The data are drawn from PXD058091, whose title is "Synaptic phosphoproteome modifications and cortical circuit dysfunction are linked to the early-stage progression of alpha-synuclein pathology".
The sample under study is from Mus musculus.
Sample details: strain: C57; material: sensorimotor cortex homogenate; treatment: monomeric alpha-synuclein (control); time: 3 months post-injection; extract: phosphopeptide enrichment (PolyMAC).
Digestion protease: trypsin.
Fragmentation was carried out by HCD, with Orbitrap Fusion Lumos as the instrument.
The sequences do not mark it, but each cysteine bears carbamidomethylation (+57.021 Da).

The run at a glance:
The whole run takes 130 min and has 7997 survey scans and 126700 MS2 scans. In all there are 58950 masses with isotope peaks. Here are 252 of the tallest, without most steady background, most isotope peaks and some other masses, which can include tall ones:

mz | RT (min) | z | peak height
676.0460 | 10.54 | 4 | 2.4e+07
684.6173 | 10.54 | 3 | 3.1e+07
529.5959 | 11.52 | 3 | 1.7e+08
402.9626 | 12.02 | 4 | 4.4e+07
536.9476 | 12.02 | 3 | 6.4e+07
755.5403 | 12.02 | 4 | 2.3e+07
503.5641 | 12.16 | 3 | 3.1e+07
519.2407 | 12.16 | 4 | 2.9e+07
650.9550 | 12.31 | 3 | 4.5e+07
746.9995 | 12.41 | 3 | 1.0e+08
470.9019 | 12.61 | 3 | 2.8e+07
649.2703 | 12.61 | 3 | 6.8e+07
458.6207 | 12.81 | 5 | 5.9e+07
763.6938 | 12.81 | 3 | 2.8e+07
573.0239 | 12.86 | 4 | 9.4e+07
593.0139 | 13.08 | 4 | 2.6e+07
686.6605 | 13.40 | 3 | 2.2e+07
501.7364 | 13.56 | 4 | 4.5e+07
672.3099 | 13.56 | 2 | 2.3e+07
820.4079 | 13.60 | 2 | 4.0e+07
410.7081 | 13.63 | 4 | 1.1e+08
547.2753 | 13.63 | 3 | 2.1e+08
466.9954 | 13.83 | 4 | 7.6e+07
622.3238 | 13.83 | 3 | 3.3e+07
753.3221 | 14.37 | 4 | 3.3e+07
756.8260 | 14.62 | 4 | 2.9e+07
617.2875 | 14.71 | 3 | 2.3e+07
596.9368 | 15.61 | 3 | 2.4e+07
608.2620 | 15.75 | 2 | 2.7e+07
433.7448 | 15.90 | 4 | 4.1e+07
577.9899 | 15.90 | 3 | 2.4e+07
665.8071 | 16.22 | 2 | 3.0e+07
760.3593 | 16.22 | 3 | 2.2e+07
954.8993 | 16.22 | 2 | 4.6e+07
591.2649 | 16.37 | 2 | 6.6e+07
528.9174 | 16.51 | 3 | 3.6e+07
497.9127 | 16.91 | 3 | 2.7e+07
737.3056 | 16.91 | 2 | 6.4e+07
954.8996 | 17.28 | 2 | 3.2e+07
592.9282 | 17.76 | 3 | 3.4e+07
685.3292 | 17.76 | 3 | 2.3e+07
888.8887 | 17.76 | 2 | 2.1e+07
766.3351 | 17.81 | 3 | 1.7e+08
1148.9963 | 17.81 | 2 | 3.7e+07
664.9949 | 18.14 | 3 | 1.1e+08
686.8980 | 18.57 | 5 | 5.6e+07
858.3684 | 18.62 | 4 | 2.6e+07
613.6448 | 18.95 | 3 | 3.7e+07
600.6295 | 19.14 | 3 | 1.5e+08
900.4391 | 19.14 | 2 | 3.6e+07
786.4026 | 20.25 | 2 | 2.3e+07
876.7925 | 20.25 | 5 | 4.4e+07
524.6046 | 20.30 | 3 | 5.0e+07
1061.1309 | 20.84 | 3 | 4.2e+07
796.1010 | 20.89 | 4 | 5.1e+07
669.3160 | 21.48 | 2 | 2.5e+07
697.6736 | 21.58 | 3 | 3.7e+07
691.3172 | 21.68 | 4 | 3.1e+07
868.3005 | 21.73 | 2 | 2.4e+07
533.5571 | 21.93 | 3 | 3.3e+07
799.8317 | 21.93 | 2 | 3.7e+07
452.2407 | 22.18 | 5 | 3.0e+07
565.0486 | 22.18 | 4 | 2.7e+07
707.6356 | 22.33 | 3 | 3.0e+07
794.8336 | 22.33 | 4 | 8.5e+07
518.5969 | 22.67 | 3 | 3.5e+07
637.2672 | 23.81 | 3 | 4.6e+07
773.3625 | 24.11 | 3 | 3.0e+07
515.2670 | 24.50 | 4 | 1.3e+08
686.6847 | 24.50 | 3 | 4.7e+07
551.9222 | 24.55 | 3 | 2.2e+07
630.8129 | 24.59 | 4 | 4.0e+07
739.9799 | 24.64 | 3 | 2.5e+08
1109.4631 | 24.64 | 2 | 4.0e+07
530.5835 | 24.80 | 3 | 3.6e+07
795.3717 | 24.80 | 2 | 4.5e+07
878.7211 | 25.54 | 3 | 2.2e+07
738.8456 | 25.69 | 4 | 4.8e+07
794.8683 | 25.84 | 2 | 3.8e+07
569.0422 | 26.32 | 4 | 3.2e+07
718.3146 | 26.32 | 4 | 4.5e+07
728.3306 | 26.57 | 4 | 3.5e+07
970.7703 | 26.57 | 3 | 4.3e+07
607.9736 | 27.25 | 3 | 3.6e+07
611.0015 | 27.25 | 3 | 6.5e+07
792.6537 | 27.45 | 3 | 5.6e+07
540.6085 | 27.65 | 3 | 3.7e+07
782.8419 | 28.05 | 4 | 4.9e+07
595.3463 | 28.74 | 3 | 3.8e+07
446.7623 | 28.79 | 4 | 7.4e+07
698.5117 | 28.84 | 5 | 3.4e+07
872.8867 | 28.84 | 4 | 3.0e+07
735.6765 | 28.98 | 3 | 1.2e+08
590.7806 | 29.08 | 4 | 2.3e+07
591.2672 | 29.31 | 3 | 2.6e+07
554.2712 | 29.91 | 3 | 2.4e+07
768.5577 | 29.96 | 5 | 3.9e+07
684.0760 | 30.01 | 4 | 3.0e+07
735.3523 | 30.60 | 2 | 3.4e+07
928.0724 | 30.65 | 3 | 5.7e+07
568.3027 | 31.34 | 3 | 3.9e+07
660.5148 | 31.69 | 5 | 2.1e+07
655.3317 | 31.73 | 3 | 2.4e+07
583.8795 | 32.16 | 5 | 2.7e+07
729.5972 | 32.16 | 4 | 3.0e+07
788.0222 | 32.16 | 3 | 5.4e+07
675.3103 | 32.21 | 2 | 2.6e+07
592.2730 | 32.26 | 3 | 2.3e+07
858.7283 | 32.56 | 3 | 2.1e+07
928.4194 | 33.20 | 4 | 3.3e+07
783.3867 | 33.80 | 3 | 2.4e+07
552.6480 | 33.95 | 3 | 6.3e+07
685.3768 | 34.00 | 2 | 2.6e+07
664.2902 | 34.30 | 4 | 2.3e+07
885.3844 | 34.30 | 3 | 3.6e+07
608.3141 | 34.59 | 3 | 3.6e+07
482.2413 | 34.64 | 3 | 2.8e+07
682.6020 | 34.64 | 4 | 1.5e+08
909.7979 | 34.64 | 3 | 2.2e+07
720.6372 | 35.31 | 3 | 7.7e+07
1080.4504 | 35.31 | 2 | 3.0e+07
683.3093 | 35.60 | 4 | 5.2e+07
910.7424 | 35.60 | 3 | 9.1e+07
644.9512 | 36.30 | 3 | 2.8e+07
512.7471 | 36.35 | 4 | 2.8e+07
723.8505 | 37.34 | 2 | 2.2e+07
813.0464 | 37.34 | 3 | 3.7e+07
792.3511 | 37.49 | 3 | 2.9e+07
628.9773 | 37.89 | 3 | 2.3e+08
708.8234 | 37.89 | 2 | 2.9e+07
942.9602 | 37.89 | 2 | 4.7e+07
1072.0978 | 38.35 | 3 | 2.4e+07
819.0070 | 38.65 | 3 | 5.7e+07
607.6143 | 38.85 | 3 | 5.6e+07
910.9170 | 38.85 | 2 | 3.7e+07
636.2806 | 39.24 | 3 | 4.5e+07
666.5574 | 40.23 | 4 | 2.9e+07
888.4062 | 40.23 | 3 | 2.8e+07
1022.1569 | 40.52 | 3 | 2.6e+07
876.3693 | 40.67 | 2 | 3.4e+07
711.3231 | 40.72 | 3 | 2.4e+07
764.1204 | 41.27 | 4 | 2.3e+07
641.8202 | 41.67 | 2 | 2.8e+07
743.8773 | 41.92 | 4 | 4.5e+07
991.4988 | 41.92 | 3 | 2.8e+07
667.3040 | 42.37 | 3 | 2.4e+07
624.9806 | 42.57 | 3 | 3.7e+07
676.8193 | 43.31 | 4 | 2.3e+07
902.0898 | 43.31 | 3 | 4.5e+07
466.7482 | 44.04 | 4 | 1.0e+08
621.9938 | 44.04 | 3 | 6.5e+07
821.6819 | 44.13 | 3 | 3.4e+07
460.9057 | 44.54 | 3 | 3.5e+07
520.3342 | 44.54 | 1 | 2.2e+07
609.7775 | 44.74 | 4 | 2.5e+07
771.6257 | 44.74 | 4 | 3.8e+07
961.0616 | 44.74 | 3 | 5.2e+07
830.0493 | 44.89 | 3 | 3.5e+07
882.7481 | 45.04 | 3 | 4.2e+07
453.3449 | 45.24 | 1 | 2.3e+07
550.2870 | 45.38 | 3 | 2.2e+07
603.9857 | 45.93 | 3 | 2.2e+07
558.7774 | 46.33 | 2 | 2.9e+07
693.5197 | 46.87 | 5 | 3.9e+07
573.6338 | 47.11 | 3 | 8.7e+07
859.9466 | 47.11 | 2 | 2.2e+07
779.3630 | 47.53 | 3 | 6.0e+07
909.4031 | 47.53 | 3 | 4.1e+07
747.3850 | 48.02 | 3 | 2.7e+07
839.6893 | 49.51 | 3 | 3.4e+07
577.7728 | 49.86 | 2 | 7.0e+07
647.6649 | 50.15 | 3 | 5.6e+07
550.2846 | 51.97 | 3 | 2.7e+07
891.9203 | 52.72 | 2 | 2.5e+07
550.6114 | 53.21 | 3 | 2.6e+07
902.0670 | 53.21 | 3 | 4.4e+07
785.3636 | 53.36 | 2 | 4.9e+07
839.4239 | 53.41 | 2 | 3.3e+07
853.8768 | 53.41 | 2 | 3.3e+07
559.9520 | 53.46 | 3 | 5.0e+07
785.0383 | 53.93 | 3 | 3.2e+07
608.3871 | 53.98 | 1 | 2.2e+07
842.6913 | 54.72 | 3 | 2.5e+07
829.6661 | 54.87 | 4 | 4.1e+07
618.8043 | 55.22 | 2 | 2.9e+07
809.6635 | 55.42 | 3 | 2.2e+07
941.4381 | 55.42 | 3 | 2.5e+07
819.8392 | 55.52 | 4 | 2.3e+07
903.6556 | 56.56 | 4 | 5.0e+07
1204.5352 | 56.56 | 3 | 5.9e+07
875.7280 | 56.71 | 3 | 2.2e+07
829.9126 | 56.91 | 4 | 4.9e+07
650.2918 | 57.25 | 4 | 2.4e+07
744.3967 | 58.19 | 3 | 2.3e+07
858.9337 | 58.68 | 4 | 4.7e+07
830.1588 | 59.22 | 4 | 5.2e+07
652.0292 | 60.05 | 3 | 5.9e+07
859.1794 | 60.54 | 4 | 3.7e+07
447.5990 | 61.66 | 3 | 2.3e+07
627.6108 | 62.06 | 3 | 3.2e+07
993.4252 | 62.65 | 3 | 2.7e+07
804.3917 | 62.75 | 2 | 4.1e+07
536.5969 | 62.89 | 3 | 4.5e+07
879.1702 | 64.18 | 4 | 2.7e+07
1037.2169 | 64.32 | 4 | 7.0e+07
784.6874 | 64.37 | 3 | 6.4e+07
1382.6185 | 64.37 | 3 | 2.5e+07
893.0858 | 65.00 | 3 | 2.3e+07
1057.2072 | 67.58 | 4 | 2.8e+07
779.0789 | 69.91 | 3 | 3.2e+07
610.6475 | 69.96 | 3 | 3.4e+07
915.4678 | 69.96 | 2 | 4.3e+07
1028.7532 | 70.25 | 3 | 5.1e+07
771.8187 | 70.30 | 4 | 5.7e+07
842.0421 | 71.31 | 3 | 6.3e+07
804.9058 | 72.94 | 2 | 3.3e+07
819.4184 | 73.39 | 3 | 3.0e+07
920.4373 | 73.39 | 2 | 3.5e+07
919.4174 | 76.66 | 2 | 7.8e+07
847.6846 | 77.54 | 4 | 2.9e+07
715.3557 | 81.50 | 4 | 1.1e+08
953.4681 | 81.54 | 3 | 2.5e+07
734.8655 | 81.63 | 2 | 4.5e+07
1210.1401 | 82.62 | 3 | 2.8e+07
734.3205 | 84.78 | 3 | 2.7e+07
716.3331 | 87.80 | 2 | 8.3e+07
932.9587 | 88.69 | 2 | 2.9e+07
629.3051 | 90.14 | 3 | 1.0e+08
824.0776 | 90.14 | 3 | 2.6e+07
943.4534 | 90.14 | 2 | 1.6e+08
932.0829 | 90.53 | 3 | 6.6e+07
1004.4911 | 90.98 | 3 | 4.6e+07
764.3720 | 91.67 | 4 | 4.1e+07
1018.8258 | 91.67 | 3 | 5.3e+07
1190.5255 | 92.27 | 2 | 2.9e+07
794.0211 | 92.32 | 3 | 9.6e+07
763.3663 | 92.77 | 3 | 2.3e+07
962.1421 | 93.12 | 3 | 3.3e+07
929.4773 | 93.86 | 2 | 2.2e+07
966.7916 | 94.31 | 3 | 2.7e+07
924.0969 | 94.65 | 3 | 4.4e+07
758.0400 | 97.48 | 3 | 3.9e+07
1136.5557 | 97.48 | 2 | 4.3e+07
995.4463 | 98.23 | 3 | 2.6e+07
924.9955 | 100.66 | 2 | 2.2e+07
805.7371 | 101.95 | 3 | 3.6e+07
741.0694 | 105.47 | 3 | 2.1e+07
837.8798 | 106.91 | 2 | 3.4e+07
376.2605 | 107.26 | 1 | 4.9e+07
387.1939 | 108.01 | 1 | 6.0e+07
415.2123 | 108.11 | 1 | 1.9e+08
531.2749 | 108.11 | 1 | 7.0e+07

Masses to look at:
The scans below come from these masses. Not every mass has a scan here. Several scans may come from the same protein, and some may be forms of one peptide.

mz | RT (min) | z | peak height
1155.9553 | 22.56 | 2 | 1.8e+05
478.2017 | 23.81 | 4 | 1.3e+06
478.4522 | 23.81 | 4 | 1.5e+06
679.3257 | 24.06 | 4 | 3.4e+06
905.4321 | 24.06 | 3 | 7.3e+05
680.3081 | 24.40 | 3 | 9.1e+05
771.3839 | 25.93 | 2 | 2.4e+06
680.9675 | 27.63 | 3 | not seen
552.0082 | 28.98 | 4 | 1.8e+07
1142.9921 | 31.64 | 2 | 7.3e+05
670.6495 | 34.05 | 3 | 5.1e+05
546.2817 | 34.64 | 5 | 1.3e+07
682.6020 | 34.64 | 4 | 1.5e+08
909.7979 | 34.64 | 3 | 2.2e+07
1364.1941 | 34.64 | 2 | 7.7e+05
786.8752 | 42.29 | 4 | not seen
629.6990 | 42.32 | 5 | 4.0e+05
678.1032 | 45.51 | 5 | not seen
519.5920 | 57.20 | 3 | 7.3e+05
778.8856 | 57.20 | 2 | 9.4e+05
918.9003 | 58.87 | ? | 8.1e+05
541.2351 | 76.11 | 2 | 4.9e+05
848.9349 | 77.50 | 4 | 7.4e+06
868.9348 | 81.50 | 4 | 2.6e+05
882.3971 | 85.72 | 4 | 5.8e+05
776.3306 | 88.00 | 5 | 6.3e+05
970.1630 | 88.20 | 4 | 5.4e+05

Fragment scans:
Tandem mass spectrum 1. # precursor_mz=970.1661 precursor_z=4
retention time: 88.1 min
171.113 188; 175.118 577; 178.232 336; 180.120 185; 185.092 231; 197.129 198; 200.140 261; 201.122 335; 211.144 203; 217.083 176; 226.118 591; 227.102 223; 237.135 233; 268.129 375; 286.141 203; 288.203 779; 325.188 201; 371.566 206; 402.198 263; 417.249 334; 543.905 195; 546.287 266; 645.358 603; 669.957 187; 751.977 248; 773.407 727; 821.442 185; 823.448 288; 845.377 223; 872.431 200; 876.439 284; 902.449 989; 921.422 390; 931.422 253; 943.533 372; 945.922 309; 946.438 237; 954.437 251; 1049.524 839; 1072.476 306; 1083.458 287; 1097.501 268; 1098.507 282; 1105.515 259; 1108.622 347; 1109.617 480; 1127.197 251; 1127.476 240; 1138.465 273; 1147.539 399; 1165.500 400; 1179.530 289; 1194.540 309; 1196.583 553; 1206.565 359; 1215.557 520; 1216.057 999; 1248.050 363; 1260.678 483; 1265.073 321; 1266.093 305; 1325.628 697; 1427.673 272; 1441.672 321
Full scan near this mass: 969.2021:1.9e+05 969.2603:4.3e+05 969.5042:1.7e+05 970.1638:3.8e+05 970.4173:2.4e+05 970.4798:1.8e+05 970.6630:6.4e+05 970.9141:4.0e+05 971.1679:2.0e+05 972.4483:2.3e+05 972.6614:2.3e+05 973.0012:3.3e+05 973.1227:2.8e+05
Explained peaks:
  175.12 y1 +R
  288.20 y2 +I
  417.25 y3 +E
  546.29 y4 +E
  645.36 y5 +V
  773.41 y6 +Q
  902.45 y7 +E
  1049.52 y8 +F
  1196.58 y9 +F
  1325.63 y10 +E
  402.20 b4
Interpretation: SAKDS(ph)DDEEEVVHVDRDHFM(ox)DEFFEQVEEIR (likely, 70%); or S(ph)AKDSDDEEEVVHVDRDHFM(ox)DEFFEQVEEIR (long shot, 20%)
Protein: Syntaxin-1B (Stx1b, P61264)

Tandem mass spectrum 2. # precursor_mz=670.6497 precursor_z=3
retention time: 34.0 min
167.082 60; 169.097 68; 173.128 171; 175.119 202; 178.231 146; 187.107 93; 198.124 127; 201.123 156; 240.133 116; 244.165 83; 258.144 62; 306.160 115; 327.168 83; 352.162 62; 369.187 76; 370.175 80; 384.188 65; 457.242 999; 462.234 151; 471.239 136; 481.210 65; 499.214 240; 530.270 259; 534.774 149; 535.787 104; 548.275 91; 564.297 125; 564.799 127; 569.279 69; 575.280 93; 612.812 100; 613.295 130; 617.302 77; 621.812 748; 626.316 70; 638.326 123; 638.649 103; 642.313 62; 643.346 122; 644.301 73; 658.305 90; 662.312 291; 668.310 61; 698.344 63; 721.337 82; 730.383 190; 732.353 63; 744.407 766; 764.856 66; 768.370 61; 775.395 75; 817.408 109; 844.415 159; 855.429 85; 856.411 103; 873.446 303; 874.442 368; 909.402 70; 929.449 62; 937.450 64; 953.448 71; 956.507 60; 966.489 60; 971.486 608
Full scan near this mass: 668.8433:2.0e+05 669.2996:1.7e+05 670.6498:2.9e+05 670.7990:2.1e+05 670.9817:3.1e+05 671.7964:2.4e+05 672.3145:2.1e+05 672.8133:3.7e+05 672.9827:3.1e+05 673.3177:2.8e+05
Explained peaks:
  175.12 y1 +R
  530.27 y5
  643.35 y6 +I
  730.38 y7 +S
  817.41 y8 +S
  874.44 y9 +G
  971.49 y10 +P
  534.77 y11²⁺ +P
  575.28 b5
  662.31 b6 +S
  775.40 b7 +I
  369.19 y3-NH3
  626.32 y6-NH3
  856.41 y9-H2O
  569.28 y12-H3PO4²⁺
  644.30 b6-H2O
  844.42 b8-H3PO4
  471.24 b9-H3PO4²⁺
  548.28 b11-H3PO4²⁺
  909.40 b18-H2O²⁺
  240.13 int SIG-H2O
  258.14 int SIG
Interpretation: RTSETSIS(ph)PPGSSIGSPNR (near certain, 99%)
Protein: Actin-binding LIM protein 3 (Ablim3, Q69ZX8)

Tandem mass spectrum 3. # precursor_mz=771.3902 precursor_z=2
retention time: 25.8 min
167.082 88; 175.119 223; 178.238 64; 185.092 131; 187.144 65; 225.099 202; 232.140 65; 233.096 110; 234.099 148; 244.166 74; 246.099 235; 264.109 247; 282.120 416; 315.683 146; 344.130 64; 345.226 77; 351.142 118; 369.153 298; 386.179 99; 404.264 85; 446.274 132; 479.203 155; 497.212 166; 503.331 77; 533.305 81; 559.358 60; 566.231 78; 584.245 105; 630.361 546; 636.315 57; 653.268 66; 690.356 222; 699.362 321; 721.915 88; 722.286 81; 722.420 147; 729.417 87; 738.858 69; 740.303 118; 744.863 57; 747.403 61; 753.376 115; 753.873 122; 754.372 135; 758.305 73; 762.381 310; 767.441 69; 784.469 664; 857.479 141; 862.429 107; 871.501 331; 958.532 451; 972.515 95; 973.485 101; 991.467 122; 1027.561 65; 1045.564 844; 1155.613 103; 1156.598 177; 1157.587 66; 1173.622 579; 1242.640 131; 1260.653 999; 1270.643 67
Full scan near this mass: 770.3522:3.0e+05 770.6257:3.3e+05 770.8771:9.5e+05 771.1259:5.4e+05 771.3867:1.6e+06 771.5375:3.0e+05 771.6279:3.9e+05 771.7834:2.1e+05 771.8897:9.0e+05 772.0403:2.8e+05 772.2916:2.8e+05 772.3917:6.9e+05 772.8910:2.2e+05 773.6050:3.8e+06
Explained peaks:
  175.12 y1 +R
  232.14 y2 +G
  345.23 y3 +L
  446.27 y4 +T
  559.36 y5 +L
  784.47 y8 +PGA
  871.50 y9 +S
  958.53 y10 +S
  1045.56 y11 +S
  1173.62 y12 +Q
  1260.65 y13 +S
  699.36 y14²⁺ +H
  282.12 b3 +GSH
  369.15 b4 +S
  497.21 b5 +Q
  584.25 b6 +S
  758.31 b8 +SS
  767.44 y8-NH3
  1027.56 y11-H2O
  1155.61 y12-H2O
  1156.60 y12-NH3
  1242.64 y13-H2O
  690.36 y14-H2O²⁺
  264.11 b3-H2O
  351.14 b4-H2O
  479.20 b5-H2O
  566.23 b6-H2O
  653.27 b7-H2O
  740.30 b8-H2O
  762.38 p-H2O²⁺
  167.08 int SP-H2O
  185.09 int SP
  225.10 int SH
Interpretation: GSHSQSSSPGALTLGR (near certain, 99%)
Protein: Synapsin-1 (Syn1, O88935)

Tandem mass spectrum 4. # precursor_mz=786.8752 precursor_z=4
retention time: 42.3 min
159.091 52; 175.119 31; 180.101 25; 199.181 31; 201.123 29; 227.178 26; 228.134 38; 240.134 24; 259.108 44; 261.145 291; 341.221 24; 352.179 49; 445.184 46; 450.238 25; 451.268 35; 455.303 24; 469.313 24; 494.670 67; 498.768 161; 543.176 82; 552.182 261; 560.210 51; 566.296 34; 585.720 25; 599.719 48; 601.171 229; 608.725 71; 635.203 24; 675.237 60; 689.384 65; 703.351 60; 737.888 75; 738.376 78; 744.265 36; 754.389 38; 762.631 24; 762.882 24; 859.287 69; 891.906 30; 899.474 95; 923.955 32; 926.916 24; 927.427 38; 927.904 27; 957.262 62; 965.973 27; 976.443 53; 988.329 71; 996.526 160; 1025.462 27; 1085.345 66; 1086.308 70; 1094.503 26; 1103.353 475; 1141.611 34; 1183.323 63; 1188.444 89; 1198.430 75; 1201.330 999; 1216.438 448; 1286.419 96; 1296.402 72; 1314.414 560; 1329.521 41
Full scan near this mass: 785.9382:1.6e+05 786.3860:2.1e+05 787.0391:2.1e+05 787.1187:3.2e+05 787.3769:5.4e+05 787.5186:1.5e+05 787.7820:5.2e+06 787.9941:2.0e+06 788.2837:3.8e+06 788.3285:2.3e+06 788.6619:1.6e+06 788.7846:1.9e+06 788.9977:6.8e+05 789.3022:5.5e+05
Explained peaks:
  175.12 y1 +R
  451.27 y3 +IY
  566.30 y4 +D
  703.35 y5 +H
  352.18 y5²⁺
  899.47 y7 +PV
  450.24 y7²⁺
  996.53 y8 +P
  498.77 y8²⁺
  455.30 b4
  926.92 b17-H3PO4²⁺
  976.44 b18-H3PO4²⁺
Interpretation: AVKRPNEDS(ph)DEDEEKGAVVPPVHDIYR (very likely, 90%)
Protein: Cleavage stimulation factor subunit 3 (Cstf3, Q99LI7)

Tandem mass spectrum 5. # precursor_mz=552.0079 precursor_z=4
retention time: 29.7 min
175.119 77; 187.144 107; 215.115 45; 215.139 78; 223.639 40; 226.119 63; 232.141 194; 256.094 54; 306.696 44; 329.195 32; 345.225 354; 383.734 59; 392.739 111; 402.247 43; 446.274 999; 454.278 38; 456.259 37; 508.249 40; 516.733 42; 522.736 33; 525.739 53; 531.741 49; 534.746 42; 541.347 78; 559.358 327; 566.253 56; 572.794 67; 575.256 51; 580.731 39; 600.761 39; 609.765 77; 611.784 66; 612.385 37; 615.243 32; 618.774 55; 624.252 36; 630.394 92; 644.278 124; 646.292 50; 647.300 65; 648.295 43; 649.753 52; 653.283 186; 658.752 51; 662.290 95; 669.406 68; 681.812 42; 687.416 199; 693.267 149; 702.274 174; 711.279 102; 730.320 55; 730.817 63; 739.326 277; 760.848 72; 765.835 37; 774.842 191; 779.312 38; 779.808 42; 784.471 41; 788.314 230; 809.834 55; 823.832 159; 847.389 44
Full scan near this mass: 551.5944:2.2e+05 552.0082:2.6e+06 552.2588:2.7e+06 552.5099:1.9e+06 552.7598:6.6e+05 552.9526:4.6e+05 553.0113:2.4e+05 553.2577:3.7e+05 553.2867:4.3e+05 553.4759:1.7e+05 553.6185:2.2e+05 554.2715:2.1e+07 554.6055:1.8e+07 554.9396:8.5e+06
Against scan 3, this peptide measures about 663.24 Da heavier. Shared peaks include that scan's y1, y2, y3, y4, y5 and y8.
Explained peaks:
  175.12 y1 +R
  232.14 y2 +G
  345.23 y3 +L
  446.27 y4 +T
  223.64 y4²⁺
  559.36 y5 +L
  630.39 y6 +A
  687.42 y7 +G
  784.47 y8 +P
  392.74 y8²⁺
  580.73 b11²⁺
  624.25 b12²⁺ +S
  711.28 b14²⁺ +SS
  788.31 b16²⁺ +PG
  823.83 b17²⁺ +A
  215.12 y2-NH3
  541.35 y5-H2O
  612.39 y6-H2O
  306.70 y6-H2O²⁺
  669.41 y7-H2O
  383.73 y8-H2O²⁺
  256.09 b3-H3PO4
  847.39 b9-H3PO4
  531.74 b11-H3PO4²⁺
  575.26 b12-H3PO4²⁺
  615.24 b12-H2O²⁺
  618.77 b13-H3PO4²⁺
  658.75 b13-H2O²⁺
  662.29 b14-H3PO4²⁺
  702.27 b14-H2O²⁺
  739.33 b16-H3PO4²⁺
  779.31 b16-H2O²⁺
  779.81 b16-NH3²⁺
  774.84 b17-H3PO4²⁺
  187.14 int LT-CO
  215.14 int LT
  226.12 int PGA
Interpretation: DAS(ph)PGRGSHSQSSSPGALTLGR (likely, 80%); or DASPGRGS(ph)HSQSSSPGALTLGR (long shot, 10%); or DASPGRGSHS(ph)QSSSPGALTLGR (long shot, 10%)
Protein: Synapsin-1 (Syn1, O88935)

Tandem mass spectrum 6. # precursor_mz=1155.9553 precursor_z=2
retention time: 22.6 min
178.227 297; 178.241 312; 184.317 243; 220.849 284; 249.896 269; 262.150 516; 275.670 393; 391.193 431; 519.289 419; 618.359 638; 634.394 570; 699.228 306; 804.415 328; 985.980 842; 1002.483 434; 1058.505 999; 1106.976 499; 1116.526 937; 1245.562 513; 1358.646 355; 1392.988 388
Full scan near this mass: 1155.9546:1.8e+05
Explained peaks:
  262.15 y2 +SR
  391.19 y3 +E
  519.29 y4 +K
  618.36 y5 +V
  804.42 y7 +AD
  1002.48 y9-H3PO4
  1116.53 y10-H3PO4
  1245.56 y11-H3PO4
  1358.65 y12-H3PO4
  1106.98 p-H3PO4²⁺
Interpretation: VS(ph)EEDQSLENS(ph)EADVKESR (toss-up, 55%); or VSEEDQS(ph)LENS(ph)EADVKESR (toss-up, 40%)
Protein: ATP-binding cassette sub-family A member 2 (Abca2, P41234)

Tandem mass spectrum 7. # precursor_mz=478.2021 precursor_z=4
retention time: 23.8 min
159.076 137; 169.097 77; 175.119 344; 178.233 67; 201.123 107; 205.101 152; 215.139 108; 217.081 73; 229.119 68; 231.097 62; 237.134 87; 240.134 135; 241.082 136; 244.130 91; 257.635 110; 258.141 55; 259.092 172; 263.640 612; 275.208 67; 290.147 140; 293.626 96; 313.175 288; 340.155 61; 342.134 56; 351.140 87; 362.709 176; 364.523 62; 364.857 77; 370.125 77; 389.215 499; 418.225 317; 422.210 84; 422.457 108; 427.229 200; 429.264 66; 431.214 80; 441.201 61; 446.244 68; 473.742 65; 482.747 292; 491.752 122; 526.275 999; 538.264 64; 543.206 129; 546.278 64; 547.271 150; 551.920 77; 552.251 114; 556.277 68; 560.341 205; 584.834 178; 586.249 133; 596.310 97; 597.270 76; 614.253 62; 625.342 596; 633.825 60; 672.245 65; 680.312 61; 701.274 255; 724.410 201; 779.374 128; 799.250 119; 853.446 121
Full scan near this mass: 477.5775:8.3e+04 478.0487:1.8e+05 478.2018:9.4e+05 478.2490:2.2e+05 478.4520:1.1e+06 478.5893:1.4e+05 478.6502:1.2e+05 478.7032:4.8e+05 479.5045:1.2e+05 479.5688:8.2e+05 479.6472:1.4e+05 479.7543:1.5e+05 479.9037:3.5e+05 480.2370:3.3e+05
Explained peaks:
  175.12 y1 +R
  290.15 y2 +D
  389.22 y3 +V
  526.28 y4 +H
  263.64 y4²⁺
  625.34 y5 +V
  313.18 y5²⁺
  724.41 y6 +V
  362.71 y6²⁺
  853.45 y7 +E
  427.23 y7²⁺
  491.75 y8²⁺ +E
  556.28 y9²⁺ +E
  159.08 b2 +SA
  799.25 b7
  418.23 y7-H2O²⁺
  482.75 y8-H2O²⁺
  547.27 y9-H2O²⁺
  586.25 b6-H3PO4
  293.63 b6-H3PO4²⁺
  701.27 b7-H3PO4
  351.14 b7-H3PO4²⁺
  201.12 int EV-CO
  229.12 int EV
  231.10 int EE-CO
  237.13 int VH
  241.08 int EE-H2O
  244.13 int KD
  259.09 int EE
Interpretation: SAKDS(ph)DDEEEVVHVDR (likely, 80%); or S(ph)AKDSDDEEEVVHVDR (long shot, 20%)
Protein: Syntaxin-1B (Stx1b, P61264)

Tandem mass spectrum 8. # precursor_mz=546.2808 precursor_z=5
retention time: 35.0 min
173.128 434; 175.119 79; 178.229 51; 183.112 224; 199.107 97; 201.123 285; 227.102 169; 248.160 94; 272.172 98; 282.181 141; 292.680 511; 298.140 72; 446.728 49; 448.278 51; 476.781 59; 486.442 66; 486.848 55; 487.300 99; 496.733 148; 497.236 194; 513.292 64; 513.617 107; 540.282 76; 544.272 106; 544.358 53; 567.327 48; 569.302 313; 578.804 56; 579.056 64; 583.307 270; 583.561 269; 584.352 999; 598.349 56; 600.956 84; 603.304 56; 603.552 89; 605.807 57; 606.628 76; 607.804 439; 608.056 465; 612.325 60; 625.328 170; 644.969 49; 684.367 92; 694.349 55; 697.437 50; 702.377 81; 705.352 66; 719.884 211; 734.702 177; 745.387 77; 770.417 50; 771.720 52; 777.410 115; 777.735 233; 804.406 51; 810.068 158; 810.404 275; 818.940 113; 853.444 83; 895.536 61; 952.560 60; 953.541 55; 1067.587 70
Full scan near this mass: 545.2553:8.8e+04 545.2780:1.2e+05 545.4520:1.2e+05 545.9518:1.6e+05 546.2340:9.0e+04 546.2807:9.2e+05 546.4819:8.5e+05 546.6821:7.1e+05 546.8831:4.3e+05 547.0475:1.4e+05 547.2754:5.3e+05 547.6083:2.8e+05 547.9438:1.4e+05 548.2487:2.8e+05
Explained peaks:
  175.12 y1 +R
  272.17 y2 +P
  487.30 y4 +SK
  584.35 y5 +P
  292.68 y5²⁺
  697.44 y6 +L
  895.54 y8 +PT
  448.28 y8²⁺
  952.56 y9 +G
  476.78 y9²⁺
  1067.59 y10 +D
  598.35 y11²⁺ +K
  684.37 y13²⁺ +GD
  719.88 y14²⁺ +A
  770.42 y15²⁺ +T
  818.94 y16²⁺ +P
  734.70 y21³⁺
  810.07 y23³⁺ +PE
  486.44 y23⁵⁺
  201.12 b2 +VT
  567.33 y5-NH3
  853.44 y17-H3PO4²⁺
  183.11 b2-H2O
  282.18 b3-H2O
  173.13 a2
  199.11 int PT
  227.10 int PE
  298.14 int PEA
  497.24 int PEAQA
  625.33 int PEAQAK
  810.40 y23³⁺ 13C
Interpretation: VTVPEAQAKS(ph)PTAGDKDGPTLPSKPR (near certain, 98%)
Protein: Sodium/potassium/calcium exchanger 2 (Slc24a2, Q8BUN9)

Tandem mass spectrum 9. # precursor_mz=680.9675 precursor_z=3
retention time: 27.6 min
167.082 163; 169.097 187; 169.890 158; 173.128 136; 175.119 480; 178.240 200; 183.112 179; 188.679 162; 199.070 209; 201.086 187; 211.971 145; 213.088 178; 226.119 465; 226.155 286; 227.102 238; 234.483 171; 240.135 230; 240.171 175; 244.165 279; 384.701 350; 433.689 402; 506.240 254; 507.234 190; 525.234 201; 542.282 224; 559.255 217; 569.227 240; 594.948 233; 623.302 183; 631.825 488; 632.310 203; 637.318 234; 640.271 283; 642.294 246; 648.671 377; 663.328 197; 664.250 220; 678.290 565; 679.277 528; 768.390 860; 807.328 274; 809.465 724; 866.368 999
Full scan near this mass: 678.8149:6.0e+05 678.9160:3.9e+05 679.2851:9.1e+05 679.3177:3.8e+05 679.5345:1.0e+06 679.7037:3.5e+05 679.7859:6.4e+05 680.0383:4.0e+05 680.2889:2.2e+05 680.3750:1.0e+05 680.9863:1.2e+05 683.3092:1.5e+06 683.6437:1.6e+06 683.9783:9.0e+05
Explained peaks:
  244.17 y2 +PK
  569.23 y5 +SAS(ph)
  640.27 y6 +A
  866.37 y8 +PE
  433.69 y8²⁺
  201.09 b2 +AE
  226.16 y2-H2O
  768.39 y8-H3PO4
  384.70 y8-H3PO4²⁺
  240.14 int APA
Interpretation: AETSESSGSAPAVPEASAS(ph)PK as its M+1 isotope (very likely, 85%); or AETSESSGSAPAVPEAS(ph)ASPK as its M+1 isotope (long shot, 5%)
Protein: Methyl-CpG-binding protein 2 (Mecp2, Q9Z2D6)

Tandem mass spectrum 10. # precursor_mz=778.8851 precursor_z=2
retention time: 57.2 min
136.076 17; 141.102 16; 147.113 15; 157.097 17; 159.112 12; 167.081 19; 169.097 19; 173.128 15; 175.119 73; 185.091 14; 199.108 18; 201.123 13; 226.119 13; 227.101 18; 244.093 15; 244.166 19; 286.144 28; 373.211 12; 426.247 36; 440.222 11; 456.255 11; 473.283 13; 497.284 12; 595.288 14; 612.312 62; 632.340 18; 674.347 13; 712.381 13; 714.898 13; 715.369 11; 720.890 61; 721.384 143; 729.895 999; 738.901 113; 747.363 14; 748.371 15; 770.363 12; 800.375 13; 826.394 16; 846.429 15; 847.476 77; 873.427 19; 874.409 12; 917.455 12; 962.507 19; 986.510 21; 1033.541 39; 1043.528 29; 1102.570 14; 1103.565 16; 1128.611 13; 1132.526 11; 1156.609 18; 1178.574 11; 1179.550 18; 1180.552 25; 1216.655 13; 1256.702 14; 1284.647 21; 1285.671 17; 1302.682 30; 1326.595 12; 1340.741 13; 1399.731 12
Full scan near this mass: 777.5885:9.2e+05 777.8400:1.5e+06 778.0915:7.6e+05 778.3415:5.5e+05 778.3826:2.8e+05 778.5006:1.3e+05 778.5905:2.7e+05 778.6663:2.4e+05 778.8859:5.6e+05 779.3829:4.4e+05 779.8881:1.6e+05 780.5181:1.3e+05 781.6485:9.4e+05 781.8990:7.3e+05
Explained peaks:
  175.12 y1 +R
  473.28 y4 +GIQ
  847.48 y7 +NFI
  962.51 y8 +D
  1033.54 y9 +A
  456.26 y4-NH3
  1102.57 y10-H3PO4
  1302.68 y12-H3PO4
  426.25 b4-H3PO4
  497.28 b5-H3PO4
  612.31 b6-H3PO4
  873.43 b8-H3PO4
  986.51 b9-H3PO4
  1043.53 b10-H3PO4
  1156.61 b11-H3PO4
  729.90 p-H3PO4²⁺
  770.36 p-NH3²⁺
  173.13 int SL-CO
  201.12 int SL
  1103.57 y10-H3PO4 13C
Interpretation: RSLS(ph)ADNFIGIQR (very likely, 85%); or RS(ph)LSADNFIGIQR (long shot, 15%)
Protein: Cyclin-Y-like protein 1 (Ccnyl1, D3YUJ3)

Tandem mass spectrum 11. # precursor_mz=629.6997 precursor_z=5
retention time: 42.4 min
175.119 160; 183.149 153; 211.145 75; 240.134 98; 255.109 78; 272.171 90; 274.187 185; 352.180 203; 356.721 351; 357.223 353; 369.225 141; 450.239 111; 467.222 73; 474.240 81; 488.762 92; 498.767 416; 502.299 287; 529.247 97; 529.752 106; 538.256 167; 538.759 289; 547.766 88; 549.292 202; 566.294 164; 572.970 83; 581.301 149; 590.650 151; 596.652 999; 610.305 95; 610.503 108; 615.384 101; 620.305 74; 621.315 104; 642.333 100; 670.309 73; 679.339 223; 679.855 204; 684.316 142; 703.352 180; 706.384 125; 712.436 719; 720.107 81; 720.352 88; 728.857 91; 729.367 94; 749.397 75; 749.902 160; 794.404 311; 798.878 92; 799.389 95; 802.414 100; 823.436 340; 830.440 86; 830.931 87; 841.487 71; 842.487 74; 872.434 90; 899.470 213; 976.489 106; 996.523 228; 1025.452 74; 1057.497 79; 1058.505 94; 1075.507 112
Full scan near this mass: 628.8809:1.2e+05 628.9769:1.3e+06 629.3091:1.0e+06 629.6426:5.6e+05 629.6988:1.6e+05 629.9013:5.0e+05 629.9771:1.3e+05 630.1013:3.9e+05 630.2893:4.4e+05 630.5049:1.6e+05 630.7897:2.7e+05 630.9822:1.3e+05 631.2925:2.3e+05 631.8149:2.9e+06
Same neutral mass as scan 4, at another charge and at about the same time. The peaks in common include that scan's y1, y4, y5, y5²⁺, y7, y7²⁺, y8 and y8²⁺.
Explained peaks:
  175.12 y1 +R
  566.29 y4 +DIY
  703.35 y5 +H
  352.18 y5²⁺
  802.41 y6 +V
  899.47 y7 +P
  450.24 y7²⁺
  996.52 y8 +P
  498.77 y8²⁺
  1025.45 b18²⁺
  547.77 b10-H3PO4²⁺
Interpretation: AVKRPNEDS(ph)DEDEEKGAVVPPVHDIYR (very likely, 90%)
Protein: Cleavage stimulation factor subunit 3 (Cstf3, Q99LI7)

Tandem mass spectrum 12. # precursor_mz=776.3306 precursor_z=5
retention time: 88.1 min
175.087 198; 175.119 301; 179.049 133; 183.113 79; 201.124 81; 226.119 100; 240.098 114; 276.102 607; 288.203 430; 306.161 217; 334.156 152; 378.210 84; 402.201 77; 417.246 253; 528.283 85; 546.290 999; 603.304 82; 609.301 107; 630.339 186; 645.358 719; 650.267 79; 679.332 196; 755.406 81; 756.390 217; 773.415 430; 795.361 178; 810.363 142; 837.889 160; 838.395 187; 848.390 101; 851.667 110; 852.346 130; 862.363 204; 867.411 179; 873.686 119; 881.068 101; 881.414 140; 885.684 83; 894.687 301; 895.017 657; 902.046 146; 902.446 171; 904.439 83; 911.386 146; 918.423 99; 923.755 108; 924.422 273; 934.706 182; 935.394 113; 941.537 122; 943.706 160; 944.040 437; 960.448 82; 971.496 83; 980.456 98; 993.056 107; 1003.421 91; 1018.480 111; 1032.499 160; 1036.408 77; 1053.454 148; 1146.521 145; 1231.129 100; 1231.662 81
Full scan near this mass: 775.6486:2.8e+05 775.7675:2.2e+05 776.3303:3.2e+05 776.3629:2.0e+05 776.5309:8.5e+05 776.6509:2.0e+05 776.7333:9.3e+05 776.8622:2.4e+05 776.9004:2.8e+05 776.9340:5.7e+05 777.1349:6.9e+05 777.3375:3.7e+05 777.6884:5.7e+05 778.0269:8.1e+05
Explained peaks:
  175.12 y1 +R
  288.20 y2 +I
  417.25 y3 +E
  546.29 y4 +E
  645.36 y5 +V
  773.42 y6 +Q
  402.20 b4
  851.67 b21³⁺
  894.69 b22³⁺ +E
  943.71 b23³⁺ +F
  528.28 y4-H2O
  755.41 y6-H2O
  756.39 y6-NH3
  378.21 y6-H2O²⁺
  1032.50 y8-NH3
  895.02 b22³⁺ 13C
  944.04 b23³⁺ 13C
Interpretation: SAKDS(ph)DDEEEVVHVDRDHFM(ox)DEFFEQVEEIR (likely, 80%); or S(ph)AKDSDDEEEVVHVDRDHFM(ox)DEFFEQVEEIR (long shot, 10%)
Protein: Syntaxin-1B (Stx1b, P61264)

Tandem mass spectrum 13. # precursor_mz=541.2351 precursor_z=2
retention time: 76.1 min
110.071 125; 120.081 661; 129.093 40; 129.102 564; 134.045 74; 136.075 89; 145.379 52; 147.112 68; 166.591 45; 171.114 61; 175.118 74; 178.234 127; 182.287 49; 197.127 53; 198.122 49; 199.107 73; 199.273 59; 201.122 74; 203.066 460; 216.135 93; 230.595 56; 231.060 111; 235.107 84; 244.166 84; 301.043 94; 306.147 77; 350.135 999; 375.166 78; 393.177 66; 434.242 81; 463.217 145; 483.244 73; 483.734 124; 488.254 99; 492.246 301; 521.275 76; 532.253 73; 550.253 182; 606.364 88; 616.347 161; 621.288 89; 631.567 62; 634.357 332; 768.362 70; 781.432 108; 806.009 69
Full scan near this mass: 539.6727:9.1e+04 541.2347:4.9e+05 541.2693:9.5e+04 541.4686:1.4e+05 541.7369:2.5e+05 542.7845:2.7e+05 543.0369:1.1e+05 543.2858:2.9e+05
Explained peaks:
  134.05 y1 +D
  301.04 y2 +S(ph)
  216.14 b2 +KS
  434.24 b4 +FA
  521.28 b5 +S
  634.36 b6 +L
  781.43 b7 +F
  203.07 y2-H3PO4
  350.14 y3-H3PO4
  463.22 y4-H3PO4
  550.25 y5-H3PO4
  621.29 y6-H3PO4
  768.36 y7-H3PO4
  198.12 b2-H2O
  199.11 b2-NH3
  616.35 b6-H2O
  606.36 a6
  492.25 p-H3PO4²⁺
  201.12 int SL
  235.11 int SF
  306.15 int SFA
  393.18 int SFAS
  120.08 imm. F
Interpretation: KSFASLFS(ph)D (near certain, 99%)
Protein: Synapsin-1 (Syn1, O88935) (or a close relative)

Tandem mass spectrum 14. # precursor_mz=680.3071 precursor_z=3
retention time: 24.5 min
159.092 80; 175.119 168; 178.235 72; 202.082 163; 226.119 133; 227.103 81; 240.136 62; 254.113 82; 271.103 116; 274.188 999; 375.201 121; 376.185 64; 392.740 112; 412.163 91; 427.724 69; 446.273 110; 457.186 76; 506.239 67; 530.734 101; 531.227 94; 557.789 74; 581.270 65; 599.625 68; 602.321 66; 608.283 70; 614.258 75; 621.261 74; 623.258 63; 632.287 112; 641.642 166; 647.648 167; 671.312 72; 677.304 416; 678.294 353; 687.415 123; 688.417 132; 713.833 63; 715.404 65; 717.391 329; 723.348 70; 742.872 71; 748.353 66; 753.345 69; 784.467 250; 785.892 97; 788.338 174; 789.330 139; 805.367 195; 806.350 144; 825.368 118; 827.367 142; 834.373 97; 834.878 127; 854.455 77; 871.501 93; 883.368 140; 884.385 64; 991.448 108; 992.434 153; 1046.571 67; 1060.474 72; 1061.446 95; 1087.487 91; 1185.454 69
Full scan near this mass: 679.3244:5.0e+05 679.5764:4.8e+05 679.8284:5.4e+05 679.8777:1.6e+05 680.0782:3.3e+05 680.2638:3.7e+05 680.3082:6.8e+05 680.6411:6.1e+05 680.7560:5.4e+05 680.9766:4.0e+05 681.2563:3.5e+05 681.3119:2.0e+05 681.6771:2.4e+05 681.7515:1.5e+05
Explained peaks:
  175.12 y1 +R
  274.19 y2 +V
  717.39 y6
  854.46 y7 +H
  427.72 y7²⁺
  557.79 y9²⁺ +PY
  834.88 y14²⁺
  671.31 b7
  1185.45 b11
  883.37 b16²⁺
  632.29 y10-H2O²⁺
  785.89 y14-H3PO4²⁺
  827.37 b9-H3PO4
  1087.49 b11-H3PO4
  834.37 b16-H3PO4²⁺
  647.65 p-H3PO4³⁺
Interpretation: SGPESGRSS(ph)PYHSQLDVR (likely, 70%); or SGPESGRS(ph)SPYHSQLDVR (long shot, 20%)
Protein: Actin-binding LIM protein 3 (Ablim3, Q69ZX8)

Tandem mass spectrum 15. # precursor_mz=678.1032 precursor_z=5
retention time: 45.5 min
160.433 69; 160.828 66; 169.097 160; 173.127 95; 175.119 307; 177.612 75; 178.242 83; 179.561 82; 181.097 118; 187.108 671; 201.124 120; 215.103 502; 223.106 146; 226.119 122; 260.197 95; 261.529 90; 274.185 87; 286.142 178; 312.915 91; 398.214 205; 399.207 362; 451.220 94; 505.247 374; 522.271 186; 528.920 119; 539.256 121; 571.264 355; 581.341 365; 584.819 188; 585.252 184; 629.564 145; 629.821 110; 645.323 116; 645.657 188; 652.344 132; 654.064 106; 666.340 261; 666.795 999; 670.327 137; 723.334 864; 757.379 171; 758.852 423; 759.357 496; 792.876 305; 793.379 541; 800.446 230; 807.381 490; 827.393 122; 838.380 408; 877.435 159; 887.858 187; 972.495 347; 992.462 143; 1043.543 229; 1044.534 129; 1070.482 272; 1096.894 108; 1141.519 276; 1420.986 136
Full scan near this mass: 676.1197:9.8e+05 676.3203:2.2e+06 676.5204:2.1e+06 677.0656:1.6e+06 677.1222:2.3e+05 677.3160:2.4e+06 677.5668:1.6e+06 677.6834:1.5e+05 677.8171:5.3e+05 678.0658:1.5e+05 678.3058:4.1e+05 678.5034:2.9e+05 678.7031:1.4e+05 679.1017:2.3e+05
Explained peaks:
  175.12 y1 +R
  399.21 y6²⁺
  505.25 y8²⁺ +PD
  585.25 y9²⁺ +C
  666.80 y10²⁺ +Y
  723.33 y11²⁺ +L
  758.85 y12²⁺ +A
  807.38 y13²⁺ +P
  398.21 b4
  584.82 b11²⁺
  666.34 b12²⁺ +Y
  992.46 y8-NH3
  838.38 b15-H3PO4²⁺
  286.14 int GDI
  759.36 y12²⁺ 13C
Interpretation: SGPRPPYKGDIYCS(ph)DPALYCPDEREHAR (likely, 70%); or SGPRPPYKGDIY(ph)CSDPALYCPDEREHAR (long shot, 15%); or SGPRPPY(ph)KGDIYCSDPALYCPDEREHAR (long shot, 5%)
Protein: Brain-enriched guanylate kinase-associated protein (Begain, Q68EF6)

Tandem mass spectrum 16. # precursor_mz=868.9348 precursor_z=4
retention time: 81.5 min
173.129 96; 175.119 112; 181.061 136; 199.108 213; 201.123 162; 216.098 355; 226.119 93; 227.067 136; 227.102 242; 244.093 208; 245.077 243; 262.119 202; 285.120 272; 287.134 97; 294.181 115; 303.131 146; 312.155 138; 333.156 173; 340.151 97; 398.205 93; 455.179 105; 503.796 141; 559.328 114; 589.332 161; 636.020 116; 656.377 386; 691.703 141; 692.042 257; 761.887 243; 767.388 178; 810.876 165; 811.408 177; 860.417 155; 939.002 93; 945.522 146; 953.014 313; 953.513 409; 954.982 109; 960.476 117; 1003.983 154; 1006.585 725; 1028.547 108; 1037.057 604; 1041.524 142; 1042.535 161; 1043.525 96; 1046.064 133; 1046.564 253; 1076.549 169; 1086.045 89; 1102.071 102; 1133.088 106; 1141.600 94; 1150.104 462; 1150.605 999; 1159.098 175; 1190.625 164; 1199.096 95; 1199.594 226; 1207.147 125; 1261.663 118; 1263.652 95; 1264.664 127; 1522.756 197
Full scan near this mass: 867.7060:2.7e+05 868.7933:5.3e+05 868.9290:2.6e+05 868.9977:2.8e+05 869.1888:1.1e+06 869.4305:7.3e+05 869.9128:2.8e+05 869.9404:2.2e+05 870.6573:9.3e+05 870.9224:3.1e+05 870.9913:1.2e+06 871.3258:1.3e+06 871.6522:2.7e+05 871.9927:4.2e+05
Explained peaks:
  175.12 y1 +R
  589.33 y5
  1086.05 y19²⁺
  767.39 y20³⁺ +E
  1199.10 y21²⁺ +P
  216.10 b2 +SQ
  303.13 b3 +S
  1076.55 b10
  953.01 y17-H3PO4²⁺
  1037.06 y19-H3PO4²⁺
  1150.10 y21-H3PO4²⁺
  285.12 b3-H2O
  398.21 b4-H2O
  287.13 int TNA
  333.16 int NAF
  953.51 y17-H3PO4²⁺ 13C
  1150.61 y21-H3PO4²⁺ 13C
  1199.59 y21²⁺ 13C
Interpretation: SQSLTNAFNLPEPAPPRPS(ph)LSQDEVKAETIR (toss-up, 45%); or SQSLTNAFNLPEPAPPRPSLS(ph)QDEVKAETIR (toss-up, 45%)
Protein: Synapsin-1 (Syn1, O88935)

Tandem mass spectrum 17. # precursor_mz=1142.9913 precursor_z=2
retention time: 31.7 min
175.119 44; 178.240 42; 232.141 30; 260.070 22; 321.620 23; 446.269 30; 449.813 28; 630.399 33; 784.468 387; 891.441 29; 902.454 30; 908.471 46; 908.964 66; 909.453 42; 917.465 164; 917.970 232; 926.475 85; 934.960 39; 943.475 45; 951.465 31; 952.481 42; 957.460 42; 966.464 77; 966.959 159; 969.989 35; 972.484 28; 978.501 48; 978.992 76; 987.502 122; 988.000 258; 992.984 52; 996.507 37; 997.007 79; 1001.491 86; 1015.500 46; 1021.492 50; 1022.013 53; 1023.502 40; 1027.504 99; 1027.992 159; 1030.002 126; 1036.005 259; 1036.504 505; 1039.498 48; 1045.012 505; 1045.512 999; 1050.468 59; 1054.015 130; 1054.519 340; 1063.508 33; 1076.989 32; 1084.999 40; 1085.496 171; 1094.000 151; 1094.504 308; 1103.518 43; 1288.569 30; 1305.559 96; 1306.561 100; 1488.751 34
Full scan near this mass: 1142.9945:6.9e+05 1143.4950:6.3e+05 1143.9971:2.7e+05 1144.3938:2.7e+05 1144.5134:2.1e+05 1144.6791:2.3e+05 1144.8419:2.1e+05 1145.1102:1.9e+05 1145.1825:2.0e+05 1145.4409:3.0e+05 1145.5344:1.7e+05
Compared with scan 3, the neutral mass is about 743.20 Da heavier. The peaks in common include that scan's y1, y2, y4 and y8.
Explained peaks:
  175.12 y1 +R
  232.14 y2 +G
  446.27 y4 +TL
  630.40 y6 +AL
  784.47 y8 +PG
  951.47 y9 +S(ph)
  966.46 y19²⁺
  1085.50 y21²⁺ +AS(ph)
  1021.49 y10-NH3
  917.47 y19-H3PO4²⁺
  957.46 y19-H2O²⁺
  1036.50 y21-H3PO4²⁺
  1094.00 p-H3PO4²⁺
  917.97 y19-H3PO4²⁺ 13C
  966.96 y19²⁺ 13C
  1094.50 p-H3PO4²⁺ 13C
Interpretation: DAS(ph)PGRGSHSQSSS(ph)PGALTLGR (likely, 75%)
Protein: Synapsin-1 (Syn1, O88935), if the peptide is right

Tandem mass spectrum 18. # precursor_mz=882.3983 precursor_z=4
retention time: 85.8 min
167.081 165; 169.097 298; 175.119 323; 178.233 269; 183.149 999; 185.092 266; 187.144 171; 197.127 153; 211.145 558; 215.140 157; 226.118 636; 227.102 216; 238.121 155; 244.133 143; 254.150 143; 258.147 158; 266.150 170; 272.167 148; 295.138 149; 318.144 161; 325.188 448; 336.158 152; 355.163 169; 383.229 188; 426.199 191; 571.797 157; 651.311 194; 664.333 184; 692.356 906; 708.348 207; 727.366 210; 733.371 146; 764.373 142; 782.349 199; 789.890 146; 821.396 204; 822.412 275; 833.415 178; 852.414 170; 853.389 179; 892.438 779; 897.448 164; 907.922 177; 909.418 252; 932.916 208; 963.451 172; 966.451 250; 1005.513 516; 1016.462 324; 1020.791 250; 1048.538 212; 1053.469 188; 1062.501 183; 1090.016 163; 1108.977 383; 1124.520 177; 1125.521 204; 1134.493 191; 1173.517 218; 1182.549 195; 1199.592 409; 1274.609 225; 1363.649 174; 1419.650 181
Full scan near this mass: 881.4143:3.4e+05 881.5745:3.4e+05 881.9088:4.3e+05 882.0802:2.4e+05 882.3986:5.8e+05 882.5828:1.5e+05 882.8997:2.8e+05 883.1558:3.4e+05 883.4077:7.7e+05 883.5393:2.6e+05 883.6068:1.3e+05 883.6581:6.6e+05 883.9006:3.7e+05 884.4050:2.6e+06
Explained peaks:
  175.12 y1 +R
  692.36 y5
  821.40 y6 +E
  892.44 y7 +A
  1005.51 y8 +L
  571.80 y9²⁺ +H
  1199.59 y10 +G
  664.33 y11²⁺ +Q
  907.92 y16²⁺
  963.45 y17-H2O²⁺
  1124.52 y20-NH3²⁺
  238.12 b3-H3PO4
  1048.54 b10-H3PO4
  318.14 int YAT-H2O
  336.16 int YAT
Interpretation: AS(ph)PLYATYKADSFSEGDDLSQGHLAEPCFLR as its M+1 isotope (toss-up, 40%); or ASPLYATYKADSFS(ph)EGDDLSQGHLAEPCFLR as its M+1 isotope (long shot, 10%); or ASPLYATYKADS(ph)FSEGDDLSQGHLAEPCFLR as its M+1 isotope (long shot, 10%); or ASPLYATY(ph)KADSFSEGDDLSQGHLAEPCFLR as its M+1 isotope (long shot, 5%)
Protein: Brain-enriched guanylate kinase-associated protein (Begain, Q68EF6), if the peptide is right

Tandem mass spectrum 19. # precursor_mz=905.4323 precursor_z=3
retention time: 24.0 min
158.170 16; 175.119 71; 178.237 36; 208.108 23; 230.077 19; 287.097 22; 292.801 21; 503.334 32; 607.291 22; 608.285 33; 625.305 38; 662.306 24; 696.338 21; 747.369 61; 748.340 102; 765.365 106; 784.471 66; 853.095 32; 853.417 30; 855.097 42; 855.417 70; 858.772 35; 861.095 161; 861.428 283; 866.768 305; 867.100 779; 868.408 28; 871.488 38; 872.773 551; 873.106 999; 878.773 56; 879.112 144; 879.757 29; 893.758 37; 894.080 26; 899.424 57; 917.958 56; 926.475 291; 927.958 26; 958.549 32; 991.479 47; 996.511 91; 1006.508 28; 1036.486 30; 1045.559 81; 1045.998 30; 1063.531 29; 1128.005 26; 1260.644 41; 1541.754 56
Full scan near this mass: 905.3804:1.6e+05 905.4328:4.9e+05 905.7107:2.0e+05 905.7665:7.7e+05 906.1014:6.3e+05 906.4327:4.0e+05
Compared with scan 3, the neutral mass is about 1172.51 Da heavier. Recurring here: that scan's y1, y8, y9, y10, y11 and y13.
Explained peaks:
  175.12 y1 +R
  784.47 y8
  871.49 y9 +S
  958.55 y10 +S
  1045.56 y11 +S
  1260.64 y13 +SQ
  1541.75 y16 +GSH
  926.48 y19²⁺ +PGR
  625.31 b5
  696.34 b6 +A
  917.96 y19-NH3²⁺
  996.51 y21-H3PO4²⁺
  1036.49 y21-H2O²⁺
  208.11 b2-H2O
  607.29 b5-H2O
  608.29 b5-NH3
  765.37 b7-H3PO4
  872.77 p-H3PO4³⁺
  899.42 p-H2O³⁺
  873.11 p-H3PO4³⁺ 13C
Interpretation: QPQRDAS(ph)PGRGSHSQSSSPGALTLGR (very likely, 90%)
Protein: Synapsin-1 (Syn1, O88935)

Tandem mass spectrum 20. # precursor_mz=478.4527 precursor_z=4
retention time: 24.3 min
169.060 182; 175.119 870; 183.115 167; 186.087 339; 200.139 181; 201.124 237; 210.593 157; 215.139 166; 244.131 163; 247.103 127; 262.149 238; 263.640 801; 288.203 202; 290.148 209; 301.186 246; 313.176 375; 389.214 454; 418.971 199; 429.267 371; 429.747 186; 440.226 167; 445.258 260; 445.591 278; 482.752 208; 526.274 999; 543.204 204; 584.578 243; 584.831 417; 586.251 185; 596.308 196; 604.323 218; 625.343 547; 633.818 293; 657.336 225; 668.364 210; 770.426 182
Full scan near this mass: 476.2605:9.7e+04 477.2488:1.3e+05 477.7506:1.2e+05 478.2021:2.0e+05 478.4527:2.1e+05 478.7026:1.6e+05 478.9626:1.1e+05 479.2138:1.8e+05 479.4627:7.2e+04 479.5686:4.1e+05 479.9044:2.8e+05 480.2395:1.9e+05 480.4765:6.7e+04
Explained peaks:
  175.12 y1 +R
  290.15 y2 +D
  389.21 y3 +V
  526.27 y4 +H
  263.64 y4²⁺
  625.34 y5 +V
  313.18 y5²⁺
  584.58 y14³⁺
  482.75 y8-H2O²⁺
  586.25 b6-H3PO4
  200.14 int AK
  244.13 int KD
Interpretation: SAKDS(ph)DDEEEVVHVDR as its M+1 isotope (toss-up, 50%); or S(ph)AKDSDDEEEVVHVDR as its M+1 isotope (toss-up, 40%)
Protein: Syntaxin-1B (Stx1b, P61264)

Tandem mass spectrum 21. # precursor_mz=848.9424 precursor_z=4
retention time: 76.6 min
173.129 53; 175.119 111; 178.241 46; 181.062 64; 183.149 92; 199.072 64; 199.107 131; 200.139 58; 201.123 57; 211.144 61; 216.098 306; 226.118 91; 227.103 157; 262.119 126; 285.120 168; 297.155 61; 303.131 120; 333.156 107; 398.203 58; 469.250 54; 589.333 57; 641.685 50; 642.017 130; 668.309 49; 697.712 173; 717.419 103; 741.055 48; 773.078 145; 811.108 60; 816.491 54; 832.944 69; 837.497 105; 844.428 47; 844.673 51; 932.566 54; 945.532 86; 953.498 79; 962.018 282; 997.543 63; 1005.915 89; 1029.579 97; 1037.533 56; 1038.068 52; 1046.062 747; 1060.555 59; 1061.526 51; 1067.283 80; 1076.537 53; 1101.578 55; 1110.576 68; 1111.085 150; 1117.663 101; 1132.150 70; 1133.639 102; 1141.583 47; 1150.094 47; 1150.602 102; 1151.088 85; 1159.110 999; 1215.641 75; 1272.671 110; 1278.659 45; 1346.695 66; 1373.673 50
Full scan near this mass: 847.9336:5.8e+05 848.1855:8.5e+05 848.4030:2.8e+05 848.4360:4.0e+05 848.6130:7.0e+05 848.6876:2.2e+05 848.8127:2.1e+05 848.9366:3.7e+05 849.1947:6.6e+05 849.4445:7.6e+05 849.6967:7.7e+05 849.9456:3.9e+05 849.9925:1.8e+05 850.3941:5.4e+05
Explained peaks:
  175.12 y1 +R
  589.33 y5
  717.42 y6 +K
  816.49 y7 +V
  945.53 y8 +E
  1060.56 y9 +D
  962.02 y17²⁺
  641.69 y17³⁺
  997.54 y18²⁺ +A
  1046.06 y19²⁺ +P
  697.71 y19³⁺
  1110.58 y20²⁺ +E
  1159.11 y21²⁺ +P
  773.08 y21³⁺
  1215.64 y22²⁺ +L
  1272.67 y23²⁺ +N
  216.10 b2 +SQ
  303.13 b3 +S
  1076.54 b10
  953.50 y17-NH3²⁺
  1037.53 y19-NH3²⁺
  1101.58 y20-H2O²⁺
  1150.09 y21-H2O²⁺
  1150.60 y21-NH3²⁺
  199.07 b2-NH3
  285.12 b3-H2O
  398.20 b4-H2O
  844.43 p-H2O⁴⁺
  844.67 p-NH3⁴⁺
  173.13 int SL-CO
  183.15 int LP-CO
  199.11 int PE-CO
  200.14 int KA
  201.12 int SL
  211.14 int LP
  227.10 int PE
  262.12 int FN
  333.16 int NAF
  1111.09 y20²⁺ 13C
Interpretation: SQSLTNAFNLPEPAPPRPSLSQDEVKAETIR (near certain, 99%)
Protein: Synapsin-1 (Syn1, O88935)

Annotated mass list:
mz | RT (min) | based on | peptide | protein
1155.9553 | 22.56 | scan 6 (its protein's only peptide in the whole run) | VS(ph)EEDQSLENS(ph)EADVKESR (site uncertain) | Abca2 (rests on one peptide)
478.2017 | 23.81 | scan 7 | SAKDS(ph)DDEEEVVHVDR (site uncertain) | Stx1b
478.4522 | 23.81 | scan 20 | SAKDS(ph)DDEEEVVHVDR as its M+1 isotope (site uncertain) | Stx1b
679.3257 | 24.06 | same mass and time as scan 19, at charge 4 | QPQRDAS(ph)PGRGSHSQSSSPGALTLGR | Syn1
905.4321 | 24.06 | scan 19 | QPQRDAS(ph)PGRGSHSQSSSPGALTLGR | Syn1
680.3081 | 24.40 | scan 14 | SGPESGRSS(ph)PYHSQLDVR (site uncertain) | Ablim3
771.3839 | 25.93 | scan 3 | GSHSQSSSPGALTLGR | Syn1
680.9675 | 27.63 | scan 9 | AETSESSGSAPAVPEASAS(ph)PK as its M+1 isotope (site uncertain) | Mecp2
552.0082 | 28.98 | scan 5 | DAS(ph)PGRGSHSQSSSPGALTLGR (site uncertain) | Syn1
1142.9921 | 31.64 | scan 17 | DAS(ph)PGRGSHSQSSS(ph)PGALTLGR (uncertain) | Syn1, if the peptide is right
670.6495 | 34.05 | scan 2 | RTSETSIS(ph)PPGSSIGSPNR | Ablim3
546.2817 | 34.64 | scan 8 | VTVPEAQAKS(ph)PTAGDKDGPTLPSKPR | Slc24a2
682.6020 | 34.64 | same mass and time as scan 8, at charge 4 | VTVPEAQAKS(ph)PTAGDKDGPTLPSKPR | Slc24a2
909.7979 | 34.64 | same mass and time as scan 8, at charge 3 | VTVPEAQAKS(ph)PTAGDKDGPTLPSKPR | Slc24a2
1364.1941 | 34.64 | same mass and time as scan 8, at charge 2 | VTVPEAQAKS(ph)PTAGDKDGPTLPSKPR | Slc24a2
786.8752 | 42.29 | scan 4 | AVKRPNEDS(ph)DEDEEKGAVVPPVHDIYR | Cstf3
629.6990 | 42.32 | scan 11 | AVKRPNEDS(ph)DEDEEKGAVVPPVHDIYR | Cstf3
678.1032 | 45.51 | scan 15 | SGPRPPYKGDIYCS(ph)DPALYCPDEREHAR (site uncertain) | Begain
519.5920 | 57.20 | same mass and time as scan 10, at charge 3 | RSLS(ph)ADNFIGIQR (site uncertain) | Ccnyl1
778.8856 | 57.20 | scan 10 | RSLS(ph)ADNFIGIQR (site uncertain) | Ccnyl1
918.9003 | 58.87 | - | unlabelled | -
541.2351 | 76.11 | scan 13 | KSFASLFS(ph)D | Syn1 (or a close relative)
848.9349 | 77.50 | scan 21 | SQSLTNAFNLPEPAPPRPSLSQDEVKAETIR | Syn1
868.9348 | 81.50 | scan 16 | SQSLTNAFNLPEPAPPRPS(ph)LSQDEVKAETIR (site uncertain) | Syn1
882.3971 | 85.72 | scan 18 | AS(ph)PLYATYKADSFSEGDDLSQGHLAEPCFLR as its M+1 isotope (only a guess) | Begain, if the peptide is right
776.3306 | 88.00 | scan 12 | SAKDS(ph)DDEEEVVHVDRDHFM(ox)DEFFEQVEEIR (site uncertain) | Stx1b
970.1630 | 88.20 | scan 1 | SAKDS(ph)DDEEEVVHVDRDHFM(ox)DEFFEQVEEIR (site uncertain) | Stx1b

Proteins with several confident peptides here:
- Scans 1, 7, 12 and 20: 2 peptides of Syntaxin-1B (Stx1b, P61264). These scans cover residues 10-40 of its 288 residues.
- Scans 2 and 14: 2 peptides of Actin-binding LIM protein 3 (Ablim3, Q69ZX8). These scans cover residues 275-293 and 400-417 of its 682 residues.
- Scans 3, 5, 13, 16, 19 and 21: 5 peptides of Synapsin-1 (Syn1, O88935). These scans cover residues 421-446, 664-694 and 698-706 of its 706 residues. 1 of the peptides could also come from a close relative. Scan 17 may belong here too.